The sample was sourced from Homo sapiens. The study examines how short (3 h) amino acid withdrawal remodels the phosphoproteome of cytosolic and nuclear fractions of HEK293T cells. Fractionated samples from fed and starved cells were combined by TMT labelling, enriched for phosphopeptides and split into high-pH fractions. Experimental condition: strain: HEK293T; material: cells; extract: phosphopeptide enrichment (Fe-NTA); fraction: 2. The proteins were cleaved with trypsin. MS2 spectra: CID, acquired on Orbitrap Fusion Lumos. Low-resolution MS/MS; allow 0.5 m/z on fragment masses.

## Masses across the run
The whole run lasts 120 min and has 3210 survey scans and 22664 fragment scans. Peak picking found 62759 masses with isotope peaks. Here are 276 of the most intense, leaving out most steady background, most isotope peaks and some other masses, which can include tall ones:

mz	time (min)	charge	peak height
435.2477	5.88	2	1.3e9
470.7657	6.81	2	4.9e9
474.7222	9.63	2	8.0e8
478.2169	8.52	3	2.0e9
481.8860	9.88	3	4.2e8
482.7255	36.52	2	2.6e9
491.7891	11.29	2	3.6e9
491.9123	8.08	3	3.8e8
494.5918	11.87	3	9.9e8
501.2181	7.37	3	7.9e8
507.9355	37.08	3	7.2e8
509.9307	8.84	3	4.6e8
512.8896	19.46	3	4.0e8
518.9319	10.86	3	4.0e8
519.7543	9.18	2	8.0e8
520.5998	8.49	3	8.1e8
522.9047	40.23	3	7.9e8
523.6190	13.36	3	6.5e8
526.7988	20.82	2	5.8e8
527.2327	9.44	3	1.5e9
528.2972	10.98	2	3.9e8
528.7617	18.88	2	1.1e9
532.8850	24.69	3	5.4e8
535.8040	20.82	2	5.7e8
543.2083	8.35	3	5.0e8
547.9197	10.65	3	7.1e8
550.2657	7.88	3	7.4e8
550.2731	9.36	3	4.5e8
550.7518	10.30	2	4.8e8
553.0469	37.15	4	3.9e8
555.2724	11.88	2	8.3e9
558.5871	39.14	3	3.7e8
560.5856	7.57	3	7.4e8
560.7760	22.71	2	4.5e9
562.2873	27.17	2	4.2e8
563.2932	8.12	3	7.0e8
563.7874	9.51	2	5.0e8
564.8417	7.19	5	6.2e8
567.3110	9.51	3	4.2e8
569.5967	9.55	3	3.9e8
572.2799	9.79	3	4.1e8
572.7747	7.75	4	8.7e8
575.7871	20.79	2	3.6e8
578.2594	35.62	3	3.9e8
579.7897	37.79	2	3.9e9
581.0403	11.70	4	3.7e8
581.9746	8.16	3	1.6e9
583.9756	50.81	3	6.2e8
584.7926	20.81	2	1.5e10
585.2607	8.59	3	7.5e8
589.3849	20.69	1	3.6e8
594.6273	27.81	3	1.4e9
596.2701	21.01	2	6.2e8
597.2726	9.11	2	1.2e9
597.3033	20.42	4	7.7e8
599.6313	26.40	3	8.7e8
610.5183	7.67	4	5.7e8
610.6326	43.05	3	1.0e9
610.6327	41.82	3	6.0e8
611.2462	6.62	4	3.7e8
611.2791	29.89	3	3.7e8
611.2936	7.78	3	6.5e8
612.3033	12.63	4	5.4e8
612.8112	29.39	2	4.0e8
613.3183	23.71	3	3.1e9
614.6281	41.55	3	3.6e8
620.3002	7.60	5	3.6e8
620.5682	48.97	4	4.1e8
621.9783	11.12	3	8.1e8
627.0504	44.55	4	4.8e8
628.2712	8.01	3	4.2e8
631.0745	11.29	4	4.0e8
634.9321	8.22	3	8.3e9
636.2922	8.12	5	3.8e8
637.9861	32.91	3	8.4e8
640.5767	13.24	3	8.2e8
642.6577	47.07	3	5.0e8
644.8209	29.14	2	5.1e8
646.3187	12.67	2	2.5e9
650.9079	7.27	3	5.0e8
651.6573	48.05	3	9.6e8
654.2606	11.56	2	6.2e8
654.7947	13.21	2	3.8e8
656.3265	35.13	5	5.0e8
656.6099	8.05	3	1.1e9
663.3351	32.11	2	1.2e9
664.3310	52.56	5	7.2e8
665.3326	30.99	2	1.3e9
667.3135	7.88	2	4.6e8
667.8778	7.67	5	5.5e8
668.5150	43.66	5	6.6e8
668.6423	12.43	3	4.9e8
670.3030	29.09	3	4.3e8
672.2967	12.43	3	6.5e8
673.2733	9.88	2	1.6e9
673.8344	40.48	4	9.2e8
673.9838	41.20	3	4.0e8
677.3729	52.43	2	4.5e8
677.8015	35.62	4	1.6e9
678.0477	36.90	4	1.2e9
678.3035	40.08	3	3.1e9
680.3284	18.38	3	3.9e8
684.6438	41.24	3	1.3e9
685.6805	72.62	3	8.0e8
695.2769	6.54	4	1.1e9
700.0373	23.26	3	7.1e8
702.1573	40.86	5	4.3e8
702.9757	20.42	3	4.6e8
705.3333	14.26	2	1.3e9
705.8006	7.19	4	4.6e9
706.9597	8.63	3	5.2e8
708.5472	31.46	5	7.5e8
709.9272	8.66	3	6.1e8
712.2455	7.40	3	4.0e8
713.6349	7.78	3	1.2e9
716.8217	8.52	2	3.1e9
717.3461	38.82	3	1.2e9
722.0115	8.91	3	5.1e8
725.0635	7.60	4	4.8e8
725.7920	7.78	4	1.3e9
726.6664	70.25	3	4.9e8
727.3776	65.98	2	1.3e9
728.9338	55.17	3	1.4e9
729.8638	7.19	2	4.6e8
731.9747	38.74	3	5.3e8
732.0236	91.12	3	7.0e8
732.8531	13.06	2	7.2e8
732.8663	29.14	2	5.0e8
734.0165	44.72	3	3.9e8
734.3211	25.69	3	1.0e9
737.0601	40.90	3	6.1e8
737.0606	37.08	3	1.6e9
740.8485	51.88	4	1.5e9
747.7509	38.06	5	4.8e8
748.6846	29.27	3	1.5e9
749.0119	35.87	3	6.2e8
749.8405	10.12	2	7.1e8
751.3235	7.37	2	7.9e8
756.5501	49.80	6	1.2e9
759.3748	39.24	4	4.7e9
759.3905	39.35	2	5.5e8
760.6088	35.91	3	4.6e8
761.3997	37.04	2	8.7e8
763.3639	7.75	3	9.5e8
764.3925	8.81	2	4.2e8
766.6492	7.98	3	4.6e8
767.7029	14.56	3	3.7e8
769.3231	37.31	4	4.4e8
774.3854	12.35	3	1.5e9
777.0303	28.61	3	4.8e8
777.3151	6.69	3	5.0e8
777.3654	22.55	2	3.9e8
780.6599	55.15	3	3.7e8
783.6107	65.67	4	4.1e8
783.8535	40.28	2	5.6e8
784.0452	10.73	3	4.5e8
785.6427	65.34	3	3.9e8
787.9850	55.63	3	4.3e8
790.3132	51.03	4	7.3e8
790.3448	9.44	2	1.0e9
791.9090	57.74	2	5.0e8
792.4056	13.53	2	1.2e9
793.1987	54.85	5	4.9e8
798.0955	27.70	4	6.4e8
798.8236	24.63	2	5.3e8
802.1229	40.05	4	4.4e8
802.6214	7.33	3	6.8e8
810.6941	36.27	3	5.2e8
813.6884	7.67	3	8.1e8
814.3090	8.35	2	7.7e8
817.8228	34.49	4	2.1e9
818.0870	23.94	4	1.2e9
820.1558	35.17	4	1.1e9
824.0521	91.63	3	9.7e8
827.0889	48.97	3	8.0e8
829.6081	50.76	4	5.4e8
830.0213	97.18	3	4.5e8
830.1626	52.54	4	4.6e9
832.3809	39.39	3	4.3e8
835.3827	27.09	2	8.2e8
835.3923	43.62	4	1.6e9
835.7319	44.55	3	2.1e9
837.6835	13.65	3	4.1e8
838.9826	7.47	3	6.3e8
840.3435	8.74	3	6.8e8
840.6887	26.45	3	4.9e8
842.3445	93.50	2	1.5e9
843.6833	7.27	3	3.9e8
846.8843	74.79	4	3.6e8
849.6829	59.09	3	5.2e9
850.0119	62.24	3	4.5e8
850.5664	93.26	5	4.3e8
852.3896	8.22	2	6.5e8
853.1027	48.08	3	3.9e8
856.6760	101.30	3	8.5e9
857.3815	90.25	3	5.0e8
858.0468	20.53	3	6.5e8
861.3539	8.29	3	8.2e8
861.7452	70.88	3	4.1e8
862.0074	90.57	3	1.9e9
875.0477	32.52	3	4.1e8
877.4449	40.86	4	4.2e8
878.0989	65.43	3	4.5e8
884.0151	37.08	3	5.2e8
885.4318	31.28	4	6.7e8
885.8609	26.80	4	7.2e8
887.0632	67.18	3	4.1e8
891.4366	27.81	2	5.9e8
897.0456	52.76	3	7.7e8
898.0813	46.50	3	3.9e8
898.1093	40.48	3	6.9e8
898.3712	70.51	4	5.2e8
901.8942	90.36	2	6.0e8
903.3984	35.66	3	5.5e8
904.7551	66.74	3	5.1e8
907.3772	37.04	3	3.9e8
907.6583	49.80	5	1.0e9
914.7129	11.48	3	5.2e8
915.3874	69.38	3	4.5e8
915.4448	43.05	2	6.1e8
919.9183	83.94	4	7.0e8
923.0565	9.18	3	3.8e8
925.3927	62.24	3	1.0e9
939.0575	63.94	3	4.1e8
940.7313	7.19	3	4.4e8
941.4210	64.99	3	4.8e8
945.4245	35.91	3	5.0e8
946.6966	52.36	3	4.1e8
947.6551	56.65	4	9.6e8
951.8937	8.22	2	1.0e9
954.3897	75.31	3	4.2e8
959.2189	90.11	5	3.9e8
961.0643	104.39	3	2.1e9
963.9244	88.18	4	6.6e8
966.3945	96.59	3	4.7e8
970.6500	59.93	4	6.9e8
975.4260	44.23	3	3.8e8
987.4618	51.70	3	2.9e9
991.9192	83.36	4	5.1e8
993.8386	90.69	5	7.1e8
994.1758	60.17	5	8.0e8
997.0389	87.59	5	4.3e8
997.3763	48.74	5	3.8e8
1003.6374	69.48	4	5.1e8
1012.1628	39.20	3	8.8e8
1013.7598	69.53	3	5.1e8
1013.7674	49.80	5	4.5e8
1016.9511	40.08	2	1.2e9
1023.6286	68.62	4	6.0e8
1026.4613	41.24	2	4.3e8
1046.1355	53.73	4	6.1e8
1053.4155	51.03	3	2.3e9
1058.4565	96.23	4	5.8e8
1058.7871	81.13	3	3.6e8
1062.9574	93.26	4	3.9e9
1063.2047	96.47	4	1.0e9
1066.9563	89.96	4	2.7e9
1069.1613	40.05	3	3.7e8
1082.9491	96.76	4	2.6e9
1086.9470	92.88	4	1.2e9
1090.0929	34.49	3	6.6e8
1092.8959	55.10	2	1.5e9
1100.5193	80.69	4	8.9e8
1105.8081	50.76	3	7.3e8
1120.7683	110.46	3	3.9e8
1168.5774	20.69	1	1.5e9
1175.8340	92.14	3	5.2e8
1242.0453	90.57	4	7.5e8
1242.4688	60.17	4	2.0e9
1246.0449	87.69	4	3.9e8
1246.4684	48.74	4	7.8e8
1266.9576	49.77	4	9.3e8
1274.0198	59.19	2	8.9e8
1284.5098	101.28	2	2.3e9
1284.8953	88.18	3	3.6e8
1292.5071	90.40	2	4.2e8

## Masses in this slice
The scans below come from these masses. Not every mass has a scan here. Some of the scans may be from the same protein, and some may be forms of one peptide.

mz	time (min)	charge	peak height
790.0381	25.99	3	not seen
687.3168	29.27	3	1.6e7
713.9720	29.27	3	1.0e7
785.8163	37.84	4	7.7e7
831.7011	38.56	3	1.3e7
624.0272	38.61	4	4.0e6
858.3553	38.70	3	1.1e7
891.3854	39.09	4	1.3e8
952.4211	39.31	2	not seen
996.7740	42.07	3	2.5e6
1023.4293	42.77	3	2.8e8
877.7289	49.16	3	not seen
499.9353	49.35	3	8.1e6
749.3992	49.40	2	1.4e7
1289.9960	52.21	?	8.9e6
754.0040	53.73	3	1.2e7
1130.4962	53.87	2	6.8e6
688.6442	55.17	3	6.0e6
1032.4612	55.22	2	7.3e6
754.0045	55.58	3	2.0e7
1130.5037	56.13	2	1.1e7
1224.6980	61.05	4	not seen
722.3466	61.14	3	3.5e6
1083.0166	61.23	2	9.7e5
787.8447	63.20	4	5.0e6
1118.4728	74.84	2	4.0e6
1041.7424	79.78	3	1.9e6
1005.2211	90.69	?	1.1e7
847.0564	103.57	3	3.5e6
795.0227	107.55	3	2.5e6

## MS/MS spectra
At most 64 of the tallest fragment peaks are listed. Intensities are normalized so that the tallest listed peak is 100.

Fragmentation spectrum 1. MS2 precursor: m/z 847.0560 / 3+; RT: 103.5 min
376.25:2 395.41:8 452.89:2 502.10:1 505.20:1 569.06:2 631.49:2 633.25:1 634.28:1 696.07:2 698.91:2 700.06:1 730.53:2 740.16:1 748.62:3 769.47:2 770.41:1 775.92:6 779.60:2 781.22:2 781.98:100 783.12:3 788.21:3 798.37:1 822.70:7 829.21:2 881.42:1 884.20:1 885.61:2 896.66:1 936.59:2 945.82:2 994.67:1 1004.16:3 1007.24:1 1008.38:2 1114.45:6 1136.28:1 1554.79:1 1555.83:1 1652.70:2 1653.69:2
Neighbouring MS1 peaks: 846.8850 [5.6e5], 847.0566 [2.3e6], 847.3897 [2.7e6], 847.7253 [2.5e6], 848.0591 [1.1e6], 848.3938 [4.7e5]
Candidate: (tmt)-LLLAEDS(ph)EEEVDFLS(ph)ERR (probable)
From: Mediator of DNA damage checkpoint protein 1 (MDC1, Q14676)
Labelled peaks: 395.41 is y6-H3PO4^2, 779.60 is y12-H3PO4^2, 1554.79 is b12-H3PO4, 1555.83 is b12-H3PO4 isotope, 1652.70 is b12, 1653.69 is b12 isotope

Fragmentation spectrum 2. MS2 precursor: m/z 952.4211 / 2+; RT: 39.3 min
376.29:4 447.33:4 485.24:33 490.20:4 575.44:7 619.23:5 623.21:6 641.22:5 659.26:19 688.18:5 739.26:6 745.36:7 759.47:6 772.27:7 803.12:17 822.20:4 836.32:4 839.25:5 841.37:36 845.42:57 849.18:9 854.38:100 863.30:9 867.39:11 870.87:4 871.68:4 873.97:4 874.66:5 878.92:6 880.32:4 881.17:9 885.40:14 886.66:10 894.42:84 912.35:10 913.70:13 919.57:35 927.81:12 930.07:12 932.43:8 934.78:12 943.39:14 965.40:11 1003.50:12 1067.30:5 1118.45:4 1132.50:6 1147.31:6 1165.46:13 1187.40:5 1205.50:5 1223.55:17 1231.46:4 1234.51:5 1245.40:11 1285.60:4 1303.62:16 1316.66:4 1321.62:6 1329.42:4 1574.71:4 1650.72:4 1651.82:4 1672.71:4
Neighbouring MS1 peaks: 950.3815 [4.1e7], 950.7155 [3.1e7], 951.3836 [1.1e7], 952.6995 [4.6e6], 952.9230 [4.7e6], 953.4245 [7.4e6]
Candidate: (tmt)-VTNDIS(ph)PESS(ph)PGVGR (favoured); or (tmt)-VTNDIS(ph)PES(ph)SPGVGR (outside chance)
Positional isomers that this scan does not fully resolve.
From: Pericentriolar material 1 protein (PCM1, Q15154)
Labelled peaks (top candidate): 485.24 is y5, 623.21 is y11^2, 659.26 is b4, 739.26 is y7, 772.27 is b5, 841.37 is b6-H3PO4, 867.39 is y9-H3PO4, 943.39 is parent-H2O^2, 965.40 is y9, 1165.46 is b8, 1234.51 is b9-H2O, 1245.40 is y11, 1321.62 is b10-H3PO4, 1574.71 is b13-H3PO4, 1672.71 is b13

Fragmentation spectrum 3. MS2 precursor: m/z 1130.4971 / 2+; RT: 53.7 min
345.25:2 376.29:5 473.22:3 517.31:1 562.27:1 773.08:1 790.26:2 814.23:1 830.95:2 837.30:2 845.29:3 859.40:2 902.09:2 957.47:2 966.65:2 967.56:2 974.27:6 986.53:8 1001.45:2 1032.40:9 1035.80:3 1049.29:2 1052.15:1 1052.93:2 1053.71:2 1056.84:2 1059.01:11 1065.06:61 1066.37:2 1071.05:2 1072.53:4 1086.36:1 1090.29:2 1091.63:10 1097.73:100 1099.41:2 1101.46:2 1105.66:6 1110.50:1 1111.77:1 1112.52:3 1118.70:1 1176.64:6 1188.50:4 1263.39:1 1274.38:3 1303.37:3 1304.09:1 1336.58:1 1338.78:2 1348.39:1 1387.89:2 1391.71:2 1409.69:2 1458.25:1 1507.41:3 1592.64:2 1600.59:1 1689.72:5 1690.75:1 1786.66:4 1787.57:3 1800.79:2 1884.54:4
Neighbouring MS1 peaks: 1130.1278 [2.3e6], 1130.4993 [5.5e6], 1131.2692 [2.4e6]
Candidate: (tmt)-DQPPFGDSDDS(ph)VEADK(tmt) (probable)
From: Mediator of DNA damage checkpoint protein 1 (MDC1, Q14676)
Labelled peaks: 345.25 is b1, 376.29 is y1, 845.29 is y14-H3PO4^2, 859.40 is y6-H3PO4, 974.27 is y7-H3PO4, 986.53 is b7, 1072.53 is y7, 1176.64 is y9-H3PO4, 1188.50 is b9, 1274.38 is y9, 1303.37 is b10, 1592.64 is y13-H3PO4, 1600.59 is b13-H3PO4, 1689.72 is y14-H3PO4, 1786.66 is b15-H3PO4, 1787.57 is b15-H3PO4 isotope, 1884.54 is b15

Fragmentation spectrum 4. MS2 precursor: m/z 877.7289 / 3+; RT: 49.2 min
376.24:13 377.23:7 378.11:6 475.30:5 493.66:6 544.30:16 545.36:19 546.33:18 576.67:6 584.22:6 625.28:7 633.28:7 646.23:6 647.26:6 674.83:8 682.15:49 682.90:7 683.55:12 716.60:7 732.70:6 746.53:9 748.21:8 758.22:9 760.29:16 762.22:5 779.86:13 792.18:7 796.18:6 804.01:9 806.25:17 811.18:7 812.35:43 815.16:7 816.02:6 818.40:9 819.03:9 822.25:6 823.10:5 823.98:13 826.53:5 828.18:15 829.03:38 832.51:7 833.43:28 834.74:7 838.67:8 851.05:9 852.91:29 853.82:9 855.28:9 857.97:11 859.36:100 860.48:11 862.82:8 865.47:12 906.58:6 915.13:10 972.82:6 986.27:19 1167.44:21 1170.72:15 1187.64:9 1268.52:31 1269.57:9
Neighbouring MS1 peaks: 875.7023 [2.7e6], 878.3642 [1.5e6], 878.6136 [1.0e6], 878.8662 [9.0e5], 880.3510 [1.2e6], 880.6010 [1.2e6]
Candidate: (tmt)-LEPS(ph)TSTDQPVT(ph)PEPTSQATR (uncertain); or (tmt)-LEPSTS(ph)TDQPVT(ph)PEPTSQATR (outside chance); or (tmt)-LEPST(ph)STDQPVT(ph)PEPTSQATR (outside chance); or (tmt)-LEPSTST(ph)DQPVT(ph)PEPTSQATR (outside chance)
Positional isomers that this scan does not fully resolve.
From: Mediator of DNA damage checkpoint protein 1 (MDC1, Q14676)
Labelled peaks (top candidate): 475.30 is y4, 493.66 is y9^2, 544.30 is y5-H2O, 584.22 is y10^2, 633.28 is y12-H3PO4^2, 646.23 is y6-NH3, 682.15 is y12^2, 683.55 is b10^2 or b11-H3PO4^2, 732.70 is b11^2, 746.53 is y13^2, 760.29 is y7, 804.01 is y14^2, 826.53 is b6-H3PO4, 862.82 is b13-H2O^2, 986.27 is y9 or b16-H3PO4^2, 1167.44 is y10, 1268.52 is b9, 1269.57 is b9 isotope

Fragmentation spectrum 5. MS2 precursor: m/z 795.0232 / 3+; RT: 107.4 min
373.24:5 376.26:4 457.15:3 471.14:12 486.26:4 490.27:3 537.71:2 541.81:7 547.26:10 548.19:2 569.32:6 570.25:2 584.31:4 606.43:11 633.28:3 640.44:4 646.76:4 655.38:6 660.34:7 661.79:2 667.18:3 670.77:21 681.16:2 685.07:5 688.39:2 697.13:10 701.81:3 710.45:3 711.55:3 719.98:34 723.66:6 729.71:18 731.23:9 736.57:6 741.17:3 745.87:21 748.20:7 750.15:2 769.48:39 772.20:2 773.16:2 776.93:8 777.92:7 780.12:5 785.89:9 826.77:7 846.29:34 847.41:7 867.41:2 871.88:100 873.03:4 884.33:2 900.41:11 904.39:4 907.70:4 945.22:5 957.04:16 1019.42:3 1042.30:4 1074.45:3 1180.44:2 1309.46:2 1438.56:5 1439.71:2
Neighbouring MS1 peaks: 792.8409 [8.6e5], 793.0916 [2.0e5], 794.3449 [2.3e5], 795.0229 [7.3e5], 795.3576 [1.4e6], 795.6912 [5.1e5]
Candidate: (tmt)-LLLAEDS(ph)EEEVDFLS(ph)ER (secure)
From: Mediator of DNA damage checkpoint protein 1 (MDC1, Q14676)
Labelled peaks: 373.24 is y3-H3PO4, 471.14 is y3, 486.26 is y4-H3PO4, 537.71 is y8^2, 541.81 is b8-H3PO4^2, 569.32 is b3, 570.25 is b3 isotope, 584.31 is y4, 606.43 is b9-H3PO4^2, 633.28 is y5-H3PO4, 640.44 is b4, 655.38 is b9^2, 670.77 is b10-H3PO4^2, 719.98 is b10^2, 731.23 is y5, 750.15 is y11^2, 769.48 is b5 or b11^2, 846.29 is y6, 871.88 is y13^2, 900.41 is b13^2, 957.04 is b14^2, 1074.45 is y8, 1180.44 is b8, 1438.56 is b10

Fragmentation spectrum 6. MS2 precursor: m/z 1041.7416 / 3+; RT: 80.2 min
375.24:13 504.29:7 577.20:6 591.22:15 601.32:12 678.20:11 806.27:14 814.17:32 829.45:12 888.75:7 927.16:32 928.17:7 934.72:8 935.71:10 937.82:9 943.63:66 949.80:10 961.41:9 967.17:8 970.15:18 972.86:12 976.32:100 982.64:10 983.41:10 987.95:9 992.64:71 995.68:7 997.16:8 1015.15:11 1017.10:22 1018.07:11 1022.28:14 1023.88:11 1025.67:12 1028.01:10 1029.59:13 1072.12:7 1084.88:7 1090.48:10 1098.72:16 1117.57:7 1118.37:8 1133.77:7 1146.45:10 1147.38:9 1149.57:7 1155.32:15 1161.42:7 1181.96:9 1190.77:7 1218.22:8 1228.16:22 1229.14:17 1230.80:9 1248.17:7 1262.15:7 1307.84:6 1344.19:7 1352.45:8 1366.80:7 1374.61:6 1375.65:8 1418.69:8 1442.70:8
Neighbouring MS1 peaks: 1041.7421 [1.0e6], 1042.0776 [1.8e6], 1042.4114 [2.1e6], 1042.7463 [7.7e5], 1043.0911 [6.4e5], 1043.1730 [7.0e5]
Candidate: (ac)-M(ox)EDT(ph)QAIDWDVEEEEETEQSSESLR (probable)
From: Mediator of DNA damage checkpoint protein 1 (MDC1, Q14676)
Labelled peaks: 375.24 is y3, 504.29 is y4, 591.22 is y5, 678.20 is y6, 806.27 is y7, 814.17 is b6, 927.16 is b7, 928.17 is b7 isotope, 1098.72 is y18^2, 1146.45 is y19-H2O^2, 1155.32 is y19^2, 1181.96 is y20-H2O^2, 1190.77 is y20^2, 1228.16 is b9, 1229.14 is b9 isotope

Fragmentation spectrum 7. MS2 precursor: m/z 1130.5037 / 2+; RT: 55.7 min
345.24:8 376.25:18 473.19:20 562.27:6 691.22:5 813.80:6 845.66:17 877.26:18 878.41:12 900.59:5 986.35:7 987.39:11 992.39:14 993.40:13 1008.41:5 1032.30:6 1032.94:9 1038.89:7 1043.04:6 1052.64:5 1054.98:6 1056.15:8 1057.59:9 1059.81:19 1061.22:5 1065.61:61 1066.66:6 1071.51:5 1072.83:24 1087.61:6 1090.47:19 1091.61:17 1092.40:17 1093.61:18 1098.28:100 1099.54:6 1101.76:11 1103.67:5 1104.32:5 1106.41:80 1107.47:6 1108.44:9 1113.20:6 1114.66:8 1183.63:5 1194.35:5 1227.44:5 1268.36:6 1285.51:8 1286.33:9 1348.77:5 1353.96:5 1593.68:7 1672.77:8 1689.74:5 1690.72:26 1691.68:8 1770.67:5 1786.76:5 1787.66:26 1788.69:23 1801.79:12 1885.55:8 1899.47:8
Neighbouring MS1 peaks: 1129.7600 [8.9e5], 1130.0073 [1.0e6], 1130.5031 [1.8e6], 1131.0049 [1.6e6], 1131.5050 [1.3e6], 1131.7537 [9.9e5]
Same precursor as scan 3, but 2 min later. A modification may sit on another residue here, which would move the fragments between the two sites. Shared peaks include scan 3's b1, b7 and y1.
Candidate: (tmt)-DQPPFGDS(ph)DDSVEADK(tmt) (secure)
From: Mediator of DNA damage checkpoint protein 1 (MDC1, Q14676)
Labelled peaks: 345.24 is b1, 376.25 is y1, 473.19 is b2, 562.27 is y3, 691.22 is y4, 845.66 is y13^2 or y14-H3PO4^2, 877.26 is y6, 878.41 is y6 isotope, 986.35 is b7, 992.39 is y7, 1090.47 is y8-NH3, 1268.36 is b9, 1285.51 is b10-H3PO4, 1286.33 is b10-H3PO4 isotope, 1593.68 is y12, 1689.74 is y14-H3PO4, 1690.72 is y13, 1691.68 is y13 isotope, 1770.67 is y14-NH3, 1786.76 is b15-H3PO4, 1787.66 is y14, 1788.69 is y14 isotope

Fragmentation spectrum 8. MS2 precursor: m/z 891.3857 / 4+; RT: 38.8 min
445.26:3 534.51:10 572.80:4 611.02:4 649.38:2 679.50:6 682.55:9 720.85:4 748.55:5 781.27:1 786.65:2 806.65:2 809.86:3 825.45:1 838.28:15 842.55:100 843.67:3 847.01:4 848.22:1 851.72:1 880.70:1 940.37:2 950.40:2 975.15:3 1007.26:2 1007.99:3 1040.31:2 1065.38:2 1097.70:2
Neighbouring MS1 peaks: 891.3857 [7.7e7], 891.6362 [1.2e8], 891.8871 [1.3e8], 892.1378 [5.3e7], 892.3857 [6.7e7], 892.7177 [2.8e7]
Candidate: (tmt)-SQPPGEDS(ph)DTDVDDDS(ph)RPPGRPAEVHLER (uncertain); or (tmt)-SQPPGEDSDT(ph)DVDDDS(ph)RPPGRPAEVHLER (outside chance); or (tmt)-SQPPGEDS(ph)DT(ph)DVDDDSRPPGRPAEVHLER (outside chance)
Positional isomers that this scan does not fully resolve.
From: Mediator of DNA damage checkpoint protein 1 (MDC1, Q14676)
Labelled peaks (top candidate): 445.26 is b2, 842.55 is y22-H3PO4^3, 940.37 is b7, 950.40 is y8, 1040.31 is y27^3, 1097.70 is b28-H3PO4^3

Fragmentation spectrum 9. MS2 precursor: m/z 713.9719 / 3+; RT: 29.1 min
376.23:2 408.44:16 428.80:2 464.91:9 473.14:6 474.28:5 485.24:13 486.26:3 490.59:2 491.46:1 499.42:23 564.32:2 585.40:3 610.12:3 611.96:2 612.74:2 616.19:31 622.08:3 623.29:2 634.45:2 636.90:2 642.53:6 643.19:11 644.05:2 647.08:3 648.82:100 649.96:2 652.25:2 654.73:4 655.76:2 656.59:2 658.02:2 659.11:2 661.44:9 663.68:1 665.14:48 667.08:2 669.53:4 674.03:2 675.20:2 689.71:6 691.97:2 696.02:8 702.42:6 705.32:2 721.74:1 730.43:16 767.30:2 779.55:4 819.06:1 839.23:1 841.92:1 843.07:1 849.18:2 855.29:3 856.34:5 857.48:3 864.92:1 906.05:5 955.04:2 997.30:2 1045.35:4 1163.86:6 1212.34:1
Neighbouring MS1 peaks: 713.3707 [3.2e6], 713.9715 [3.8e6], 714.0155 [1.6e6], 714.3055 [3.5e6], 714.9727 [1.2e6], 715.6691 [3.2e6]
Candidate: (tmt)-RVTNDIS(ph)PES(ph)S(ph)PGVGR (secure)
From: Pericentriolar material 1 protein (PCM1, Q15154)
Labelled peaks: 408.44 is b5^2, 464.91 is b6^2, 485.24 is y5 or b2, 499.42 is b7-H3PO4^2, 652.25 is y6, 661.44 is b9^2, 696.02 is b10-H3PO4^2, 856.34 is b13-H3PO4^2, 906.05 is b14-H3PO4^2, 955.04 is b14^2, 1045.35 is y9

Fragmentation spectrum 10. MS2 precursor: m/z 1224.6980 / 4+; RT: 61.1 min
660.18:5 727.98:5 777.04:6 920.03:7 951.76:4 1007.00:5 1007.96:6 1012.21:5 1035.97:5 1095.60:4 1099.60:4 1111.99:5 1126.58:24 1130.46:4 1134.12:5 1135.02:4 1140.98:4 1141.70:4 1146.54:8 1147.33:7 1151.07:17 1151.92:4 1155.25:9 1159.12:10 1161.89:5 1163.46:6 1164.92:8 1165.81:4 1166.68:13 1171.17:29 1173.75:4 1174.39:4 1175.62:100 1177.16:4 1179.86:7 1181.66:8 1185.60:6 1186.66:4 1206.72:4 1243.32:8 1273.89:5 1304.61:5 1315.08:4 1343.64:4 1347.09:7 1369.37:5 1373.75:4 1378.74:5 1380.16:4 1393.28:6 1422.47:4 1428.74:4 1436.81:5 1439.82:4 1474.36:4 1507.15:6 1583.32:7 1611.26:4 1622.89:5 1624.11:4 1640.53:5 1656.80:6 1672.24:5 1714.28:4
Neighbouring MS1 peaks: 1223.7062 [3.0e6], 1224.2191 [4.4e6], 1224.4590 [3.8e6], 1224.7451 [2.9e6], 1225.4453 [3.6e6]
Candidate: unidentified

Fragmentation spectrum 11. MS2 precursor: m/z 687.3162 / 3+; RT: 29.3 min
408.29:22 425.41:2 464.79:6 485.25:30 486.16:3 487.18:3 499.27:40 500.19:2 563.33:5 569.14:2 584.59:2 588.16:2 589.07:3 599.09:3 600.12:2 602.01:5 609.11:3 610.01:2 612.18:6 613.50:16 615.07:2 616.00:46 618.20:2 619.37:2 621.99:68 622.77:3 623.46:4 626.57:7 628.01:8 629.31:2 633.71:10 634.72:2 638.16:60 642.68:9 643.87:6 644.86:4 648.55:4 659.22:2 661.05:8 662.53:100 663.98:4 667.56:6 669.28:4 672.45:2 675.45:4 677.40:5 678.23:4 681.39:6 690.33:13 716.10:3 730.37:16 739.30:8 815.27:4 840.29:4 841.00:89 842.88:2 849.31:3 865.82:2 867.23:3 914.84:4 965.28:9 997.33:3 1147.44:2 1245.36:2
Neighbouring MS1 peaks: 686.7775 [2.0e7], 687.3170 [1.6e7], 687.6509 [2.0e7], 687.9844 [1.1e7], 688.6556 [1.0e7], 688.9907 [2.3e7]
Relative to scan 9, this peptide measures about 79.97 Da lighter. Shared peaks include scan 9's b5^2 and b9^2. Moved by the same mass, divided by the ion's charge: scan 9's b14^2 to 914.84, y9 to 965.28.
Candidate: (tmt)-RVTNDIS(ph)PESS(ph)PGVGR (favoured); or (tmt)-RVTNDIS(ph)PES(ph)SPGVGR (outside chance)
Positional isomers that this scan does not fully resolve.
From: Pericentriolar material 1 protein (PCM1, Q15154)
Labelled peaks (top candidate): 408.29 is b5^2, 485.25 is y5 or b2, 499.27 is b7-H3PO4^2, 612.18 is b9-H3PO4^2, 623.46 is y11^2, 661.05 is b9^2, 739.30 is y7, 815.27 is b5, 914.84 is b14^2, 965.28 is y9, 1147.44 is y11-H3PO4, 1245.36 is y11

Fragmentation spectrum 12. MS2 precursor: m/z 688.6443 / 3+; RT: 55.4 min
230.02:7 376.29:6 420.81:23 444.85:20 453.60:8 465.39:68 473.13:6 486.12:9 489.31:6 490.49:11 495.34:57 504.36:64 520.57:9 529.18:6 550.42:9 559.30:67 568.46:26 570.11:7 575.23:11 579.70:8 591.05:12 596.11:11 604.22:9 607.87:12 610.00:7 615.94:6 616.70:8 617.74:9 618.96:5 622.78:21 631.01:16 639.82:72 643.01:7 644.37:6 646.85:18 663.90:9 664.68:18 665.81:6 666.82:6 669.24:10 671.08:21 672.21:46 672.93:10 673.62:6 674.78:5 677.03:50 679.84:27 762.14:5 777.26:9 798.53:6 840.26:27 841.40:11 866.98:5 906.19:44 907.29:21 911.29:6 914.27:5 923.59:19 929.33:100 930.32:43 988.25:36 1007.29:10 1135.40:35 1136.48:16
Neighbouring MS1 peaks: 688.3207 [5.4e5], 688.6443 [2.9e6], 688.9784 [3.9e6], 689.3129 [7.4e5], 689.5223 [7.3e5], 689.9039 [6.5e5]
Candidate: (tmt)-ESEDSETQPFDTHLEA (secure)
From: Mediator of DNA damage checkpoint protein 1 (MDC1, Q14676)
Labelled peaks: 465.39 is y8^2, 504.36 is b7^2, 529.18 is y9^2, 559.30 is b8-H2O^2, 568.46 is b8^2, 570.11 is y5, 575.23 is b3, 579.70 is y10^2, 607.87 is b9-H2O^2, 616.70 is b9^2, 644.37 is y11^2, 672.21 is b4-H2O, 777.26 is b5, 798.53 is b12^2, 866.98 is b13^2, 906.19 is b6, 907.29 is b6 isotope, 911.29 is y8-H2O, 923.59 is b14^2, 929.33 is y8, 930.32 is y8 isotope, 988.25 is b15^2, 1007.29 is b7, 1135.40 is b8, 1136.48 is b8 isotope

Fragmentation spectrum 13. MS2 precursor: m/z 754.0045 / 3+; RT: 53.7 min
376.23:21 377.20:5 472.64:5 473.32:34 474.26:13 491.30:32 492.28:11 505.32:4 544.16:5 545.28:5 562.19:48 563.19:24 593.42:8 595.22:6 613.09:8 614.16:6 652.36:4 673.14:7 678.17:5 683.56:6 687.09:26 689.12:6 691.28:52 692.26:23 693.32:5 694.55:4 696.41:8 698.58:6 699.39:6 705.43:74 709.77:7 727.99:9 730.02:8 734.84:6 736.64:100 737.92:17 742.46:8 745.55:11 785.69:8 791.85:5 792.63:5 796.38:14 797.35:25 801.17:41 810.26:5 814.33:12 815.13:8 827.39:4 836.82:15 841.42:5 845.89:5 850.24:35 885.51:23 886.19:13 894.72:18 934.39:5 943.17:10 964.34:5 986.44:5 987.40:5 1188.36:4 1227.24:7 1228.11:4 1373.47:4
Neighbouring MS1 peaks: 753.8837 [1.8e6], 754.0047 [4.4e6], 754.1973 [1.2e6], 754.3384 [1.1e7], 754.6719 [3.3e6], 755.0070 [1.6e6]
Same neutral mass as scan 7, in a different charge state, but 2 min earlier. A modification may sit on another residue here, which would move the fragments between the two sites. Recurring here: scan 7's b2, b7, y1, y3 and y4.
Candidate: (tmt)-DQPPFGDSDDS(ph)VEADK(tmt) (uncertain); or (tmt)-DQPPFGDS(ph)DDSVEADK(tmt) (uncertain)
Positional isomers that this scan does not fully resolve.
From: Mediator of DNA damage checkpoint protein 1 (MDC1, Q14676)
Labelled peaks (top candidate): 376.23 is y1, 377.20 is y1 isotope, 473.32 is b2, 491.30 is y2, 492.28 is y2 isotope, 562.19 is y3, 652.36 is b10^2, 687.09 is b11-H3PO4^2 or y10-NH3^2, 691.28 is y4, 692.26 is y4 isotope, 736.64 is b12-H3PO4^2, 785.69 is b12^2, 796.38 is b5-H2O, 797.35 is y12^2 or b5-NH3, 801.17 is b13-H3PO4^2, 814.33 is b5, 836.82 is y13-H2O^2 or b14-H3PO4^2, 850.24 is b13^2, 885.51 is b14^2 or y14-H2O^2, 894.72 is y14^2, 943.17 is b15^2, 986.44 is b7, 1188.36 is b9

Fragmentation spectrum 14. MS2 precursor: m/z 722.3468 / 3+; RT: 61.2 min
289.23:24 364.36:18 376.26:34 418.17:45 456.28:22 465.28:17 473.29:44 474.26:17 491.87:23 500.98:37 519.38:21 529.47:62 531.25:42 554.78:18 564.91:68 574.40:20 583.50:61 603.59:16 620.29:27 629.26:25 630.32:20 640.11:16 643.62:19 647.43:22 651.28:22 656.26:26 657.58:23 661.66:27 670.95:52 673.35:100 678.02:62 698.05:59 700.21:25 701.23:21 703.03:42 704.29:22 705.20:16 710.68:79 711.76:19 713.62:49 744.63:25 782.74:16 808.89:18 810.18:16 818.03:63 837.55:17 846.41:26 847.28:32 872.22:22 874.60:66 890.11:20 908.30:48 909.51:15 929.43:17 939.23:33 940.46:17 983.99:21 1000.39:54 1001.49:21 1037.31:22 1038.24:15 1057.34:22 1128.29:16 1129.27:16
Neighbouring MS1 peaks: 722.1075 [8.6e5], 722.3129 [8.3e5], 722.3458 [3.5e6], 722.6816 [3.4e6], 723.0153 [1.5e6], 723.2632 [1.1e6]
Candidate: (tmt)-IIEDGDGAGAET(ph)PVIENR (secure)
From: a variant or close relative of Pericentriolar material 1 protein (PCM1, Q15154)
Labelled peaks: 289.23 is y2, 364.36 is y6^2, 418.17 is y3, 456.28 is b2, 519.38 is y8^2, 529.47 is b9^2, 531.25 is y4, 554.78 is y9^2, 564.91 is b10^2, 583.50 is y10^2, 620.29 is b11-H2O^2, 629.26 is b11^2, 647.43 is y12^2, 670.95 is b12-H3PO4^2, 700.21 is b4, 808.89 is b14-H2O^2, 818.03 is b14^2, 872.22 is b6, 874.60 is b15^2, 890.11 is b16-H3PO4^2, 908.30 is y7, 929.43 is b7, 939.23 is b16^2, 1000.39 is b8, 1001.49 is b8 isotope, 1037.31 is y8, 1038.24 is y8 isotope, 1057.34 is b9

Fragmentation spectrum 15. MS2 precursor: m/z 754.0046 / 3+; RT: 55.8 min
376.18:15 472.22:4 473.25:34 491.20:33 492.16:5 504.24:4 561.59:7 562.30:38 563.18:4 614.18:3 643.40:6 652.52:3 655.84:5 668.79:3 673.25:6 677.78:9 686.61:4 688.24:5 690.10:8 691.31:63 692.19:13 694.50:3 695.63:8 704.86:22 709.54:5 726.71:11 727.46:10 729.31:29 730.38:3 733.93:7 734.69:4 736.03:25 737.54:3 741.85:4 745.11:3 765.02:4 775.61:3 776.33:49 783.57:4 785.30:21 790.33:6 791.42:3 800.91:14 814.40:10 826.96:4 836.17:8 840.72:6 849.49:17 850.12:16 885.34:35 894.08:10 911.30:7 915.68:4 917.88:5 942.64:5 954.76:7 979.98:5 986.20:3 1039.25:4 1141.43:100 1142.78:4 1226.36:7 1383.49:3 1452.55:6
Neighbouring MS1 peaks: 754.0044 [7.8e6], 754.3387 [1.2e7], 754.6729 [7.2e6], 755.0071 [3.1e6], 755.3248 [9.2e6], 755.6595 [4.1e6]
The same neutral mass as scan 7, at another charge and at about the same time. The peaks in common include that scan's b2, y1, y3 and y4.
Candidate: (tmt)-DQPPFGDS(ph)DDSVEADK(tmt) (secure)
From: Mediator of DNA damage checkpoint protein 1 (MDC1, Q14676)
Labelled peaks: 376.18 is y1, 473.25 is b2, 491.20 is y2, 492.16 is y2 isotope, 562.30 is y3, 563.18 is y3 isotope, 643.40 is b10-H3PO4^2, 673.25 is y4-H2O, 691.31 is y4, 695.63 is y10^2, 726.71 is b11-H2O^2, 736.03 is b11^2, 776.33 is b12-H2O^2, 785.30 is b12^2, 790.33 is y5, 791.42 is y5 isotope, 800.91 is b13-H3PO4^2, 814.40 is b5, 836.17 is b14-H3PO4^2, 850.12 is b13^2, 885.34 is b14^2, 894.08 is b15-H3PO4^2, 1383.49 is b10, 1452.55 is b11-H2O

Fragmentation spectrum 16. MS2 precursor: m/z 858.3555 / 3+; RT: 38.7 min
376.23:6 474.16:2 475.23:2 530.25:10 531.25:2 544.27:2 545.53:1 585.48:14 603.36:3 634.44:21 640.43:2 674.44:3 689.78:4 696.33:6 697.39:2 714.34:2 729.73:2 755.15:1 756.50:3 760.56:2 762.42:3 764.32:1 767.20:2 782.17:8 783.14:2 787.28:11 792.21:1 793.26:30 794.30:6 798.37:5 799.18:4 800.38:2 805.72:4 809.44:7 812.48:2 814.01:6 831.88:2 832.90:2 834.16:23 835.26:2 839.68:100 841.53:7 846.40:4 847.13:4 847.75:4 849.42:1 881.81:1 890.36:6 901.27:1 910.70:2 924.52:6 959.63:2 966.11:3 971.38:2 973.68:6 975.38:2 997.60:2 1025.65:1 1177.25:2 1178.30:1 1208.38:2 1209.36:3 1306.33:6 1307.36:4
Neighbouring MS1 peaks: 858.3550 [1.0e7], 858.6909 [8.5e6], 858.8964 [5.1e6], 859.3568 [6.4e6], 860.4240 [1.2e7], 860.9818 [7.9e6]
Candidate: (ac)-MDHTEGS(ph)PAEEPPAHAPS(ph)PGK(tmt) (secure)
From: Recombining binding protein suppressor of hairless (RBPJ, Q06330)
Labelled peaks: 376.23 is y1, 530.25 is y3, 531.25 is y3 isotope, 585.48 is y10-H3PO4^2, 634.44 is y10^2, 696.33 is y5-H3PO4, 782.17 is b7-H3PO4, 783.14 is b7-H3PO4 isotope, 798.37 is y14-H3PO4^2, 805.72 is b15-H3PO4^2, 841.53 is b16-H3PO4^2, 973.68 is b18-H3PO4^2, 1208.38 is b11-H3PO4, 1306.33 is b11, 1307.36 is b11 isotope

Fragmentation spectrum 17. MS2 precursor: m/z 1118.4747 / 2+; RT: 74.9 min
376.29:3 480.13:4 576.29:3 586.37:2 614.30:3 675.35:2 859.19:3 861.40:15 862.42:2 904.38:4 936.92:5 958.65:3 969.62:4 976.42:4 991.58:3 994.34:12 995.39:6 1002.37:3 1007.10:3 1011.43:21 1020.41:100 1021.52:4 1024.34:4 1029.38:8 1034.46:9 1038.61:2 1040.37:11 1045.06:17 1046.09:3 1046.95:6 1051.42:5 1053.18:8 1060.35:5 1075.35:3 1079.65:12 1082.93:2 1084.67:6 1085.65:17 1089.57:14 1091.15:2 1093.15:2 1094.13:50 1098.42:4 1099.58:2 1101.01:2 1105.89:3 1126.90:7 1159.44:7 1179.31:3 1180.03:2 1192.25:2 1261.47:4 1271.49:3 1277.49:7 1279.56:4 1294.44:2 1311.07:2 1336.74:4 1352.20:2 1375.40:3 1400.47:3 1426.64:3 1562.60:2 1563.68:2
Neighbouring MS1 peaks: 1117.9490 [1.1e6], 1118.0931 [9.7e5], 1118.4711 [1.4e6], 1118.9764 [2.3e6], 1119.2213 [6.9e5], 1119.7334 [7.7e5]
Candidate: (tmt)-EGS(ph)EFSFS(ph)DGEVAEK(tmt) (probable); or (tmt)-EGS(ph)EFS(ph)FSDGEVAEK(tmt) (outside chance)
Positional isomers that this scan does not fully resolve.
From: Serine/threonine-protein kinase RIO2 (RIOK2, Q9BVS4)
Labelled peaks (top candidate): 376.29 is y1, 576.29 is y3, 614.30 is b4-H3PO4, 675.35 is y4, 859.19 is b5, 861.40 is y6, 862.42 is y6 isotope, 958.65 is y7-H2O, 976.42 is y7, 1075.35 is b7-H2O, 1277.49 is b9-H3PO4, 1279.56 is y10-H3PO4, 1375.40 is b9, 1426.64 is y11-H3PO4, 1562.60 is b12-H3PO4, 1563.68 is b12-H3PO4 isotope

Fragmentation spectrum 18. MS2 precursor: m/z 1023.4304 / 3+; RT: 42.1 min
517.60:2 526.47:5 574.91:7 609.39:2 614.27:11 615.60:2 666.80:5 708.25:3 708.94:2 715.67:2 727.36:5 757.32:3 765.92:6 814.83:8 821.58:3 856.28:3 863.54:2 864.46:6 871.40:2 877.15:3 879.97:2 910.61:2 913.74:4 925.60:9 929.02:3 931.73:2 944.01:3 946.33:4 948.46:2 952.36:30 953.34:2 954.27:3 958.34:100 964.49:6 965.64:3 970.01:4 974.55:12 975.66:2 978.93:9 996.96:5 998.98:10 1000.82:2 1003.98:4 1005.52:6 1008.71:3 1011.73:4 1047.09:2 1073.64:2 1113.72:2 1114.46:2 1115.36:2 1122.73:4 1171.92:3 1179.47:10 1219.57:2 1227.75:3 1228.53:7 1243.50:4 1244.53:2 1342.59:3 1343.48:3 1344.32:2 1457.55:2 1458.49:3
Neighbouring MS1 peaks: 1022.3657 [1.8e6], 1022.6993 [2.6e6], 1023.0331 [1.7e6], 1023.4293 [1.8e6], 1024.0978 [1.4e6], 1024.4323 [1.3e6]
Candidate: (tmt)-SQTTTERDS(ph)DT(ph)DVEEEELPVENR (favoured); or (tmt)-S(ph)QTTTERDSDT(ph)DVEEEELPVENR (outside chance); or (tmt)-SQTTT(ph)ERDSDT(ph)DVEEEELPVENR (outside chance)
Positional isomers that this scan does not fully resolve.
From: Mediator of DNA damage checkpoint protein 1 (MDC1, Q14676)
Labelled peaks (top candidate): 614.27 is y5, 666.80 is b10-H3PO4^2, 727.36 is y6, 757.32 is b11-H3PO4^2, 814.83 is b12-H3PO4^2, 856.28 is y7, 864.46 is b13-H3PO4^2, 929.02 is b14-H3PO4^2, 1114.46 is y9, 1115.36 is y9 isotope, 1122.73 is b17-H3PO4^2, 1179.47 is b18-H3PO4^2, 1243.50 is y10, 1244.53 is y10 isotope, 1342.59 is y11, 1343.48 is y11 isotope, 1457.55 is y12

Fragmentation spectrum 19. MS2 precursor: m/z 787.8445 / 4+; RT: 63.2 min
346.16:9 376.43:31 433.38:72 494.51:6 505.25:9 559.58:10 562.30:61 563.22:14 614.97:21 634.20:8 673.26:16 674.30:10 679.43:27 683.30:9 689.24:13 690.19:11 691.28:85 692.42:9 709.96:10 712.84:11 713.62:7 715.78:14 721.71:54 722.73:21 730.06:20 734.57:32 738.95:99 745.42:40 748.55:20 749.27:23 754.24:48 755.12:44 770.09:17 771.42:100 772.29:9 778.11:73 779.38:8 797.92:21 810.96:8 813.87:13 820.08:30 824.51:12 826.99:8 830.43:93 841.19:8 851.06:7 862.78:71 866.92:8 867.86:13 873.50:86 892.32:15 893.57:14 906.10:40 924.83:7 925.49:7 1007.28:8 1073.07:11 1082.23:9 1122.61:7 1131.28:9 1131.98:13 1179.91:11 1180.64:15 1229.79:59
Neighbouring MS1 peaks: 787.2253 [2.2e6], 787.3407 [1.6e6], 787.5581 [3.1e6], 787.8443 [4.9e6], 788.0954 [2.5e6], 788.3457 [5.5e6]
Candidate: (tmt)-GPGAPGLAHLQES(ph)QAGS(ph)DT(ph)DVEEGK(tmt) (probable)
From: Mediator of DNA damage checkpoint protein 1 (MDC1, Q14676)
Labelled peaks: 376.43 is y1, 433.38 is y2, 562.30 is y3, 563.22 is y3 isotope, 614.97 is b11^2, 679.43 is b12^2, 691.28 is y4, 692.42 is y4 isotope, 778.11 is b14-H3PO4^2, 779.38 is b7, 826.99 is b14^2, 862.78 is b15^2, 925.49 is b17-H3PO4^2, 1122.61 is b19^2, 1131.28 is b20-H3PO4^2, 1179.91 is b20^2, 1229.79 is b21^2

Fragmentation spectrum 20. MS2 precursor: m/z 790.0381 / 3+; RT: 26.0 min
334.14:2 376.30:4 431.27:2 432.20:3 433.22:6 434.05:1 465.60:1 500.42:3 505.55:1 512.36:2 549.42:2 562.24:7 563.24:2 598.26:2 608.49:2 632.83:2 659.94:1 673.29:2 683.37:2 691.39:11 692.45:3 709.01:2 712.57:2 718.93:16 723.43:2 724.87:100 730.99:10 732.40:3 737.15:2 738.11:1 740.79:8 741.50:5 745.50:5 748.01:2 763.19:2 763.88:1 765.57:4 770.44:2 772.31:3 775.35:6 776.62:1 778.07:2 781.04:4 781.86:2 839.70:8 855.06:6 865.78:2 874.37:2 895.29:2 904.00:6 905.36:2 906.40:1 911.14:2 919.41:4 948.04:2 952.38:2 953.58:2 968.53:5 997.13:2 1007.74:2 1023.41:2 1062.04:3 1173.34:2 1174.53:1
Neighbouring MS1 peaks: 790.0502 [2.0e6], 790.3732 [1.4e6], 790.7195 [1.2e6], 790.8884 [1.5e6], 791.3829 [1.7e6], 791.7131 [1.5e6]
Compared with scan 19, this peptide measures about 780.26 Da lighter. Recurring here: scan 19's y1, y2, y3 and y4. Moved by the same mass, divided by the ion's charge: that scan's b19^2 to 732.40 (b11^2 here), b21^2 to 839.70 (b13^2 here).
Candidate: (tmt)-HLQESQAGS(ph)DTDVEEGK(tmt) (probable); or (tmt)-HLQESQAGSDT(ph)DVEEGK(tmt) (outside chance)
Positional isomers that this scan does not fully resolve.
From: Mediator of DNA damage checkpoint protein 1 (MDC1, Q14676)
Labelled peaks (top candidate): 376.30 is y1, 433.22 is y2, 434.05 is y2 isotope, 512.36 is b7^2, 562.24 is y3, 563.24 is y3 isotope, 683.37 is b11-H3PO4^2, 691.39 is y4, 692.45 is y4 isotope, 709.01 is y11^2, 732.40 is b11^2, 740.79 is b12-H3PO4^2, 839.70 is b13^2, 855.06 is b14-H3PO4^2, 904.00 is b14^2, 905.36 is y6, 906.40 is y6 isotope, 919.41 is b15-H3PO4^2, 948.04 is b16-H3PO4^2, 968.53 is b15^2, 997.13 is b16^2, 1023.41 is b7

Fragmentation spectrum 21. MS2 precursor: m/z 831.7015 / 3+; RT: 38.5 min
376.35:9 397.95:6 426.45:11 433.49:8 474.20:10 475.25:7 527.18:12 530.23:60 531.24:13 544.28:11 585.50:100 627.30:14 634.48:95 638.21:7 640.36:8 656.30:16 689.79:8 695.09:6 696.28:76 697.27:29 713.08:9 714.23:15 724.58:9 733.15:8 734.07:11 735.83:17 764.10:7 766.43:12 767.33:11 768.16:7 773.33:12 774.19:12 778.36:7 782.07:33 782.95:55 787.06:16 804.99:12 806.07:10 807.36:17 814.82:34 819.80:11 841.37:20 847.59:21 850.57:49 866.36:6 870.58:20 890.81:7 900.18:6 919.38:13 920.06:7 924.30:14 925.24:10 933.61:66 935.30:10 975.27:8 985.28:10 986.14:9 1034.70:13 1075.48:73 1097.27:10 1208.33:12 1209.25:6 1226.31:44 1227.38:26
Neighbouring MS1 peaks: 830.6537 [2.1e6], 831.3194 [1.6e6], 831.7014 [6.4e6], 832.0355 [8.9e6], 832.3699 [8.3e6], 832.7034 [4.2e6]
Against scan 16, the neutral mass is about 79.96 Da lighter. Recurring here: that scan's y1, y3 and y10^2. Moved by the same mass: that scan's b11 to 1226.31.
Candidate: (ac)-MDHTEGSPAEEPPAHAPS(ph)PGK(tmt) (secure)
From: Recombining binding protein suppressor of hairless (RBPJ, Q06330)
Labelled peaks: 376.35 is y1, 527.18 is b4, 530.23 is y3, 531.24 is y3 isotope, 585.50 is y10-H3PO4^2, 634.48 is y10^2, 638.21 is b5-H2O, 656.30 is b5 or y17^3, 695.09 is b6-H2O, 696.28 is y5-H3PO4, 713.08 is b6, 735.83 is y19^3, 814.82 is b15^2, 841.37 is b16-H2O^2, 847.59 is y14^2, 850.57 is b16^2, 870.58 is y16-H3PO4^2, 890.81 is y15^2, 919.38 is y16^2, 933.61 is b18-H3PO4^2, 1034.70 is y18^2, 1097.27 is b10, 1208.33 is b11-H2O, 1209.25 is b11-H2O isotope, 1226.31 is b11, 1227.38 is b11 isotope

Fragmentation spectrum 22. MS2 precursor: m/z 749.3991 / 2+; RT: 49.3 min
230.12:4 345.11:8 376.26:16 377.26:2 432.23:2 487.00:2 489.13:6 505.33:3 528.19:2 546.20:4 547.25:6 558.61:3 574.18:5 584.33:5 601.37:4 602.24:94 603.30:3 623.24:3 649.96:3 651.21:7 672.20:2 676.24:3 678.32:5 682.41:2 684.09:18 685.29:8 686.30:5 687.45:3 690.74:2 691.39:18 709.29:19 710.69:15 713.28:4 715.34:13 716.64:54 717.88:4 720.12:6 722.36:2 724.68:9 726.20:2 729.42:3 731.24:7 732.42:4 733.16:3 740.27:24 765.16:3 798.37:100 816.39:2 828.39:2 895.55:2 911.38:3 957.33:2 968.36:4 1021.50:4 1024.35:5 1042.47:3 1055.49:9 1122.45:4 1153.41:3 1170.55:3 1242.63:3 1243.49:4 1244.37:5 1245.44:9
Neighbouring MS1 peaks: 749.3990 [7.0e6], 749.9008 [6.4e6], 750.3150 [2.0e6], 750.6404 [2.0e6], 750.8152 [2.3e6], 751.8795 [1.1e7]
Candidate: (tmt)-DSGIIT(ph)PEK(tmt) (secure)
From: Isoform 2 of Zinc finger homeobox protein 4 (ZFHX4, Q86UP3-2)
Labelled peaks: 345.11 is b1, 376.26 is y1, 377.26 is y1 isotope, 432.23 is b2, 489.13 is b3, 602.24 is b4 or y3, 715.34 is b5, 740.27 is parent-H2O^2, 798.37 is y5-H3PO4 or b6-H3PO4, 895.55 is b7-H3PO4, 1024.35 is b8-H3PO4, 1055.49 is y8-H3PO4, 1122.45 is b8

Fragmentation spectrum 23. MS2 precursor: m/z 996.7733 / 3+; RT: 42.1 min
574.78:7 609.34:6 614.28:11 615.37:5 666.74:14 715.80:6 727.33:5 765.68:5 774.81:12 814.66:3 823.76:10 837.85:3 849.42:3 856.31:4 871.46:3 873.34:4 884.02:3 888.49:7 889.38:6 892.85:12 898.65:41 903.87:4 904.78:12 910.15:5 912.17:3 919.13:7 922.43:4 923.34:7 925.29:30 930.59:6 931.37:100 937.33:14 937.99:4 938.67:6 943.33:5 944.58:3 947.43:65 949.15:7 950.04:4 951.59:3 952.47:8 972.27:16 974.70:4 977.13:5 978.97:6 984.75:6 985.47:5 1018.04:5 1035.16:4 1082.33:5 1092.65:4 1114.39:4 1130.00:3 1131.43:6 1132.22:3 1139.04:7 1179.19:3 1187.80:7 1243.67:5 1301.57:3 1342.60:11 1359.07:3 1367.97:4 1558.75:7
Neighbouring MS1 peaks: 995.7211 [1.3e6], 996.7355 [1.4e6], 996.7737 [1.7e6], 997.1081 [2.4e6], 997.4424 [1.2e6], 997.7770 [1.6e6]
Candidate: (tmt)-SQTTTERDS(ph)DTDVEEEELPVENR (favoured); or (tmt)-S(ph)QTTTERDSDTDVEEEELPVENR (outside chance); or (tmt)-SQTTT(ph)ERDSDTDVEEEELPVENR (outside chance); or (tmt)-SQTT(ph)TERDSDTDVEEEELPVENR (outside chance)
Positional isomers that this scan does not fully resolve.
From: Mediator of DNA damage checkpoint protein 1 (MDC1, Q14676)
Labelled peaks (top candidate): 609.34 is b9-H3PO4^2, 614.28 is y5, 615.37 is y5 isotope, 666.74 is b10-H3PO4^2, 727.33 is y6, 774.81 is b12-H3PO4^2, 823.76 is b12^2, 856.31 is y7, 873.34 is b13^2, 937.99 is b14^2, 985.47 is y8, 1018.04 is b16-H3PO4^2, 1114.39 is y9, 1139.04 is b18-H3PO4^2, 1243.67 is y10, 1301.57 is b21-H3PO4^2, 1342.60 is y11, 1558.75 is y13

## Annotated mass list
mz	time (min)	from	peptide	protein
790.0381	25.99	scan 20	(tmt)-HLQESQAGS(ph)DTDVEEGK(tmt) (site uncertain)	MDC1
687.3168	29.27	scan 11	(tmt)-RVTNDIS(ph)PESS(ph)PGVGR (site uncertain)	PCM1
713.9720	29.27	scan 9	(tmt)-RVTNDIS(ph)PES(ph)S(ph)PGVGR	PCM1
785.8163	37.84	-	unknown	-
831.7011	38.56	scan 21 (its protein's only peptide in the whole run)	(ac)-MDHTEGSPAEEPPAHAPS(ph)PGK(tmt)	RBPJ (rests on one peptide)
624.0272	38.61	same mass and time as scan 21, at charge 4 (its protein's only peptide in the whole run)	(ac)-MDHTEGSPAEEPPAHAPS(ph)PGK(tmt)	RBPJ (rests on one peptide)
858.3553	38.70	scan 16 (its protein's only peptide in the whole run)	(ac)-MDHTEGS(ph)PAEEPPAHAPS(ph)PGK(tmt)	RBPJ (rests on one peptide)
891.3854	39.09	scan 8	(tmt)-SQPPGEDS(ph)DTDVDDDS(ph)RPPGRPAEVHLER (site uncertain)	MDC1
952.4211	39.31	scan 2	(tmt)-VTNDIS(ph)PESS(ph)PGVGR (site uncertain)	PCM1
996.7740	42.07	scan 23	(tmt)-SQTTTERDS(ph)DTDVEEEELPVENR (site uncertain)	MDC1
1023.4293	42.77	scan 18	(tmt)-SQTTTERDS(ph)DT(ph)DVEEEELPVENR (site uncertain)	MDC1
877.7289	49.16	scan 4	(tmt)-LEPS(ph)TSTDQPVT(ph)PEPTSQATR (site uncertain)	MDC1
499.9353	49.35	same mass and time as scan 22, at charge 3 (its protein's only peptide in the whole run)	(tmt)-DSGIIT(ph)PEK(tmt)	ZFHX4 (rests on one peptide)
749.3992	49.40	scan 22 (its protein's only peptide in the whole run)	(tmt)-DSGIIT(ph)PEK(tmt)	ZFHX4 (rests on one peptide)
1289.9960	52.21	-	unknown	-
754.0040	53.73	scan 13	(tmt)-DQPPFGDSDDS(ph)VEADK(tmt) (site uncertain)	MDC1
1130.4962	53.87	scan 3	(tmt)-DQPPFGDSDDS(ph)VEADK(tmt)	MDC1
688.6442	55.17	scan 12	(tmt)-ESEDSETQPFDTHLEA	MDC1
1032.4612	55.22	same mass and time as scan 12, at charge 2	(tmt)-ESEDSETQPFDTHLEA	MDC1
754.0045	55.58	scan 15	(tmt)-DQPPFGDS(ph)DDSVEADK(tmt)	MDC1
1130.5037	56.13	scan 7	(tmt)-DQPPFGDS(ph)DDSVEADK(tmt)	MDC1
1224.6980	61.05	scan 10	unknown	-
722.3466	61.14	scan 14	(tmt)-IIEDGDGAGAET(ph)PVIENR	a variant or close relative of PCM1
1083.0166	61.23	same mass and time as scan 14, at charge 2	(tmt)-IIEDGDGAGAET(ph)PVIENR	a variant or close relative of PCM1
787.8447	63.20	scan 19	(tmt)-GPGAPGLAHLQES(ph)QAGS(ph)DT(ph)DVEEGK(tmt)	MDC1
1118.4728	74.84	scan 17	(tmt)-EGS(ph)EFSFS(ph)DGEVAEK(tmt) (site uncertain)	RIOK2
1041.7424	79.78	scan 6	(ac)-M(ox)EDT(ph)QAIDWDVEEEEETEQSSESLR	MDC1
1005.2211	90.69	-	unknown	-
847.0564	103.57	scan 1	(tmt)-LLLAEDS(ph)EEEVDFLS(ph)ERR	MDC1
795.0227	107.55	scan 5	(tmt)-LLLAEDS(ph)EEEVDFLS(ph)ER	MDC1

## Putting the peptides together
- Scans 1, 3, 4, 5, 6, 7, 8, 12, 13, 15, 18, 19, 20 and 23: 10 peptides of Mediator of DNA damage checkpoint protein 1 (MDC1, Q14676). These scans cover residues 1-25, 162-179, 292-320, 360-384, 445-467, 488-503, 759-774 and 1414-1434 of its 2089 residues.
- Scans 2, 9, 11 and 14: 3 peptides of Pericentriolar material 1 protein (PCM1, Q15154) or of its close relatives.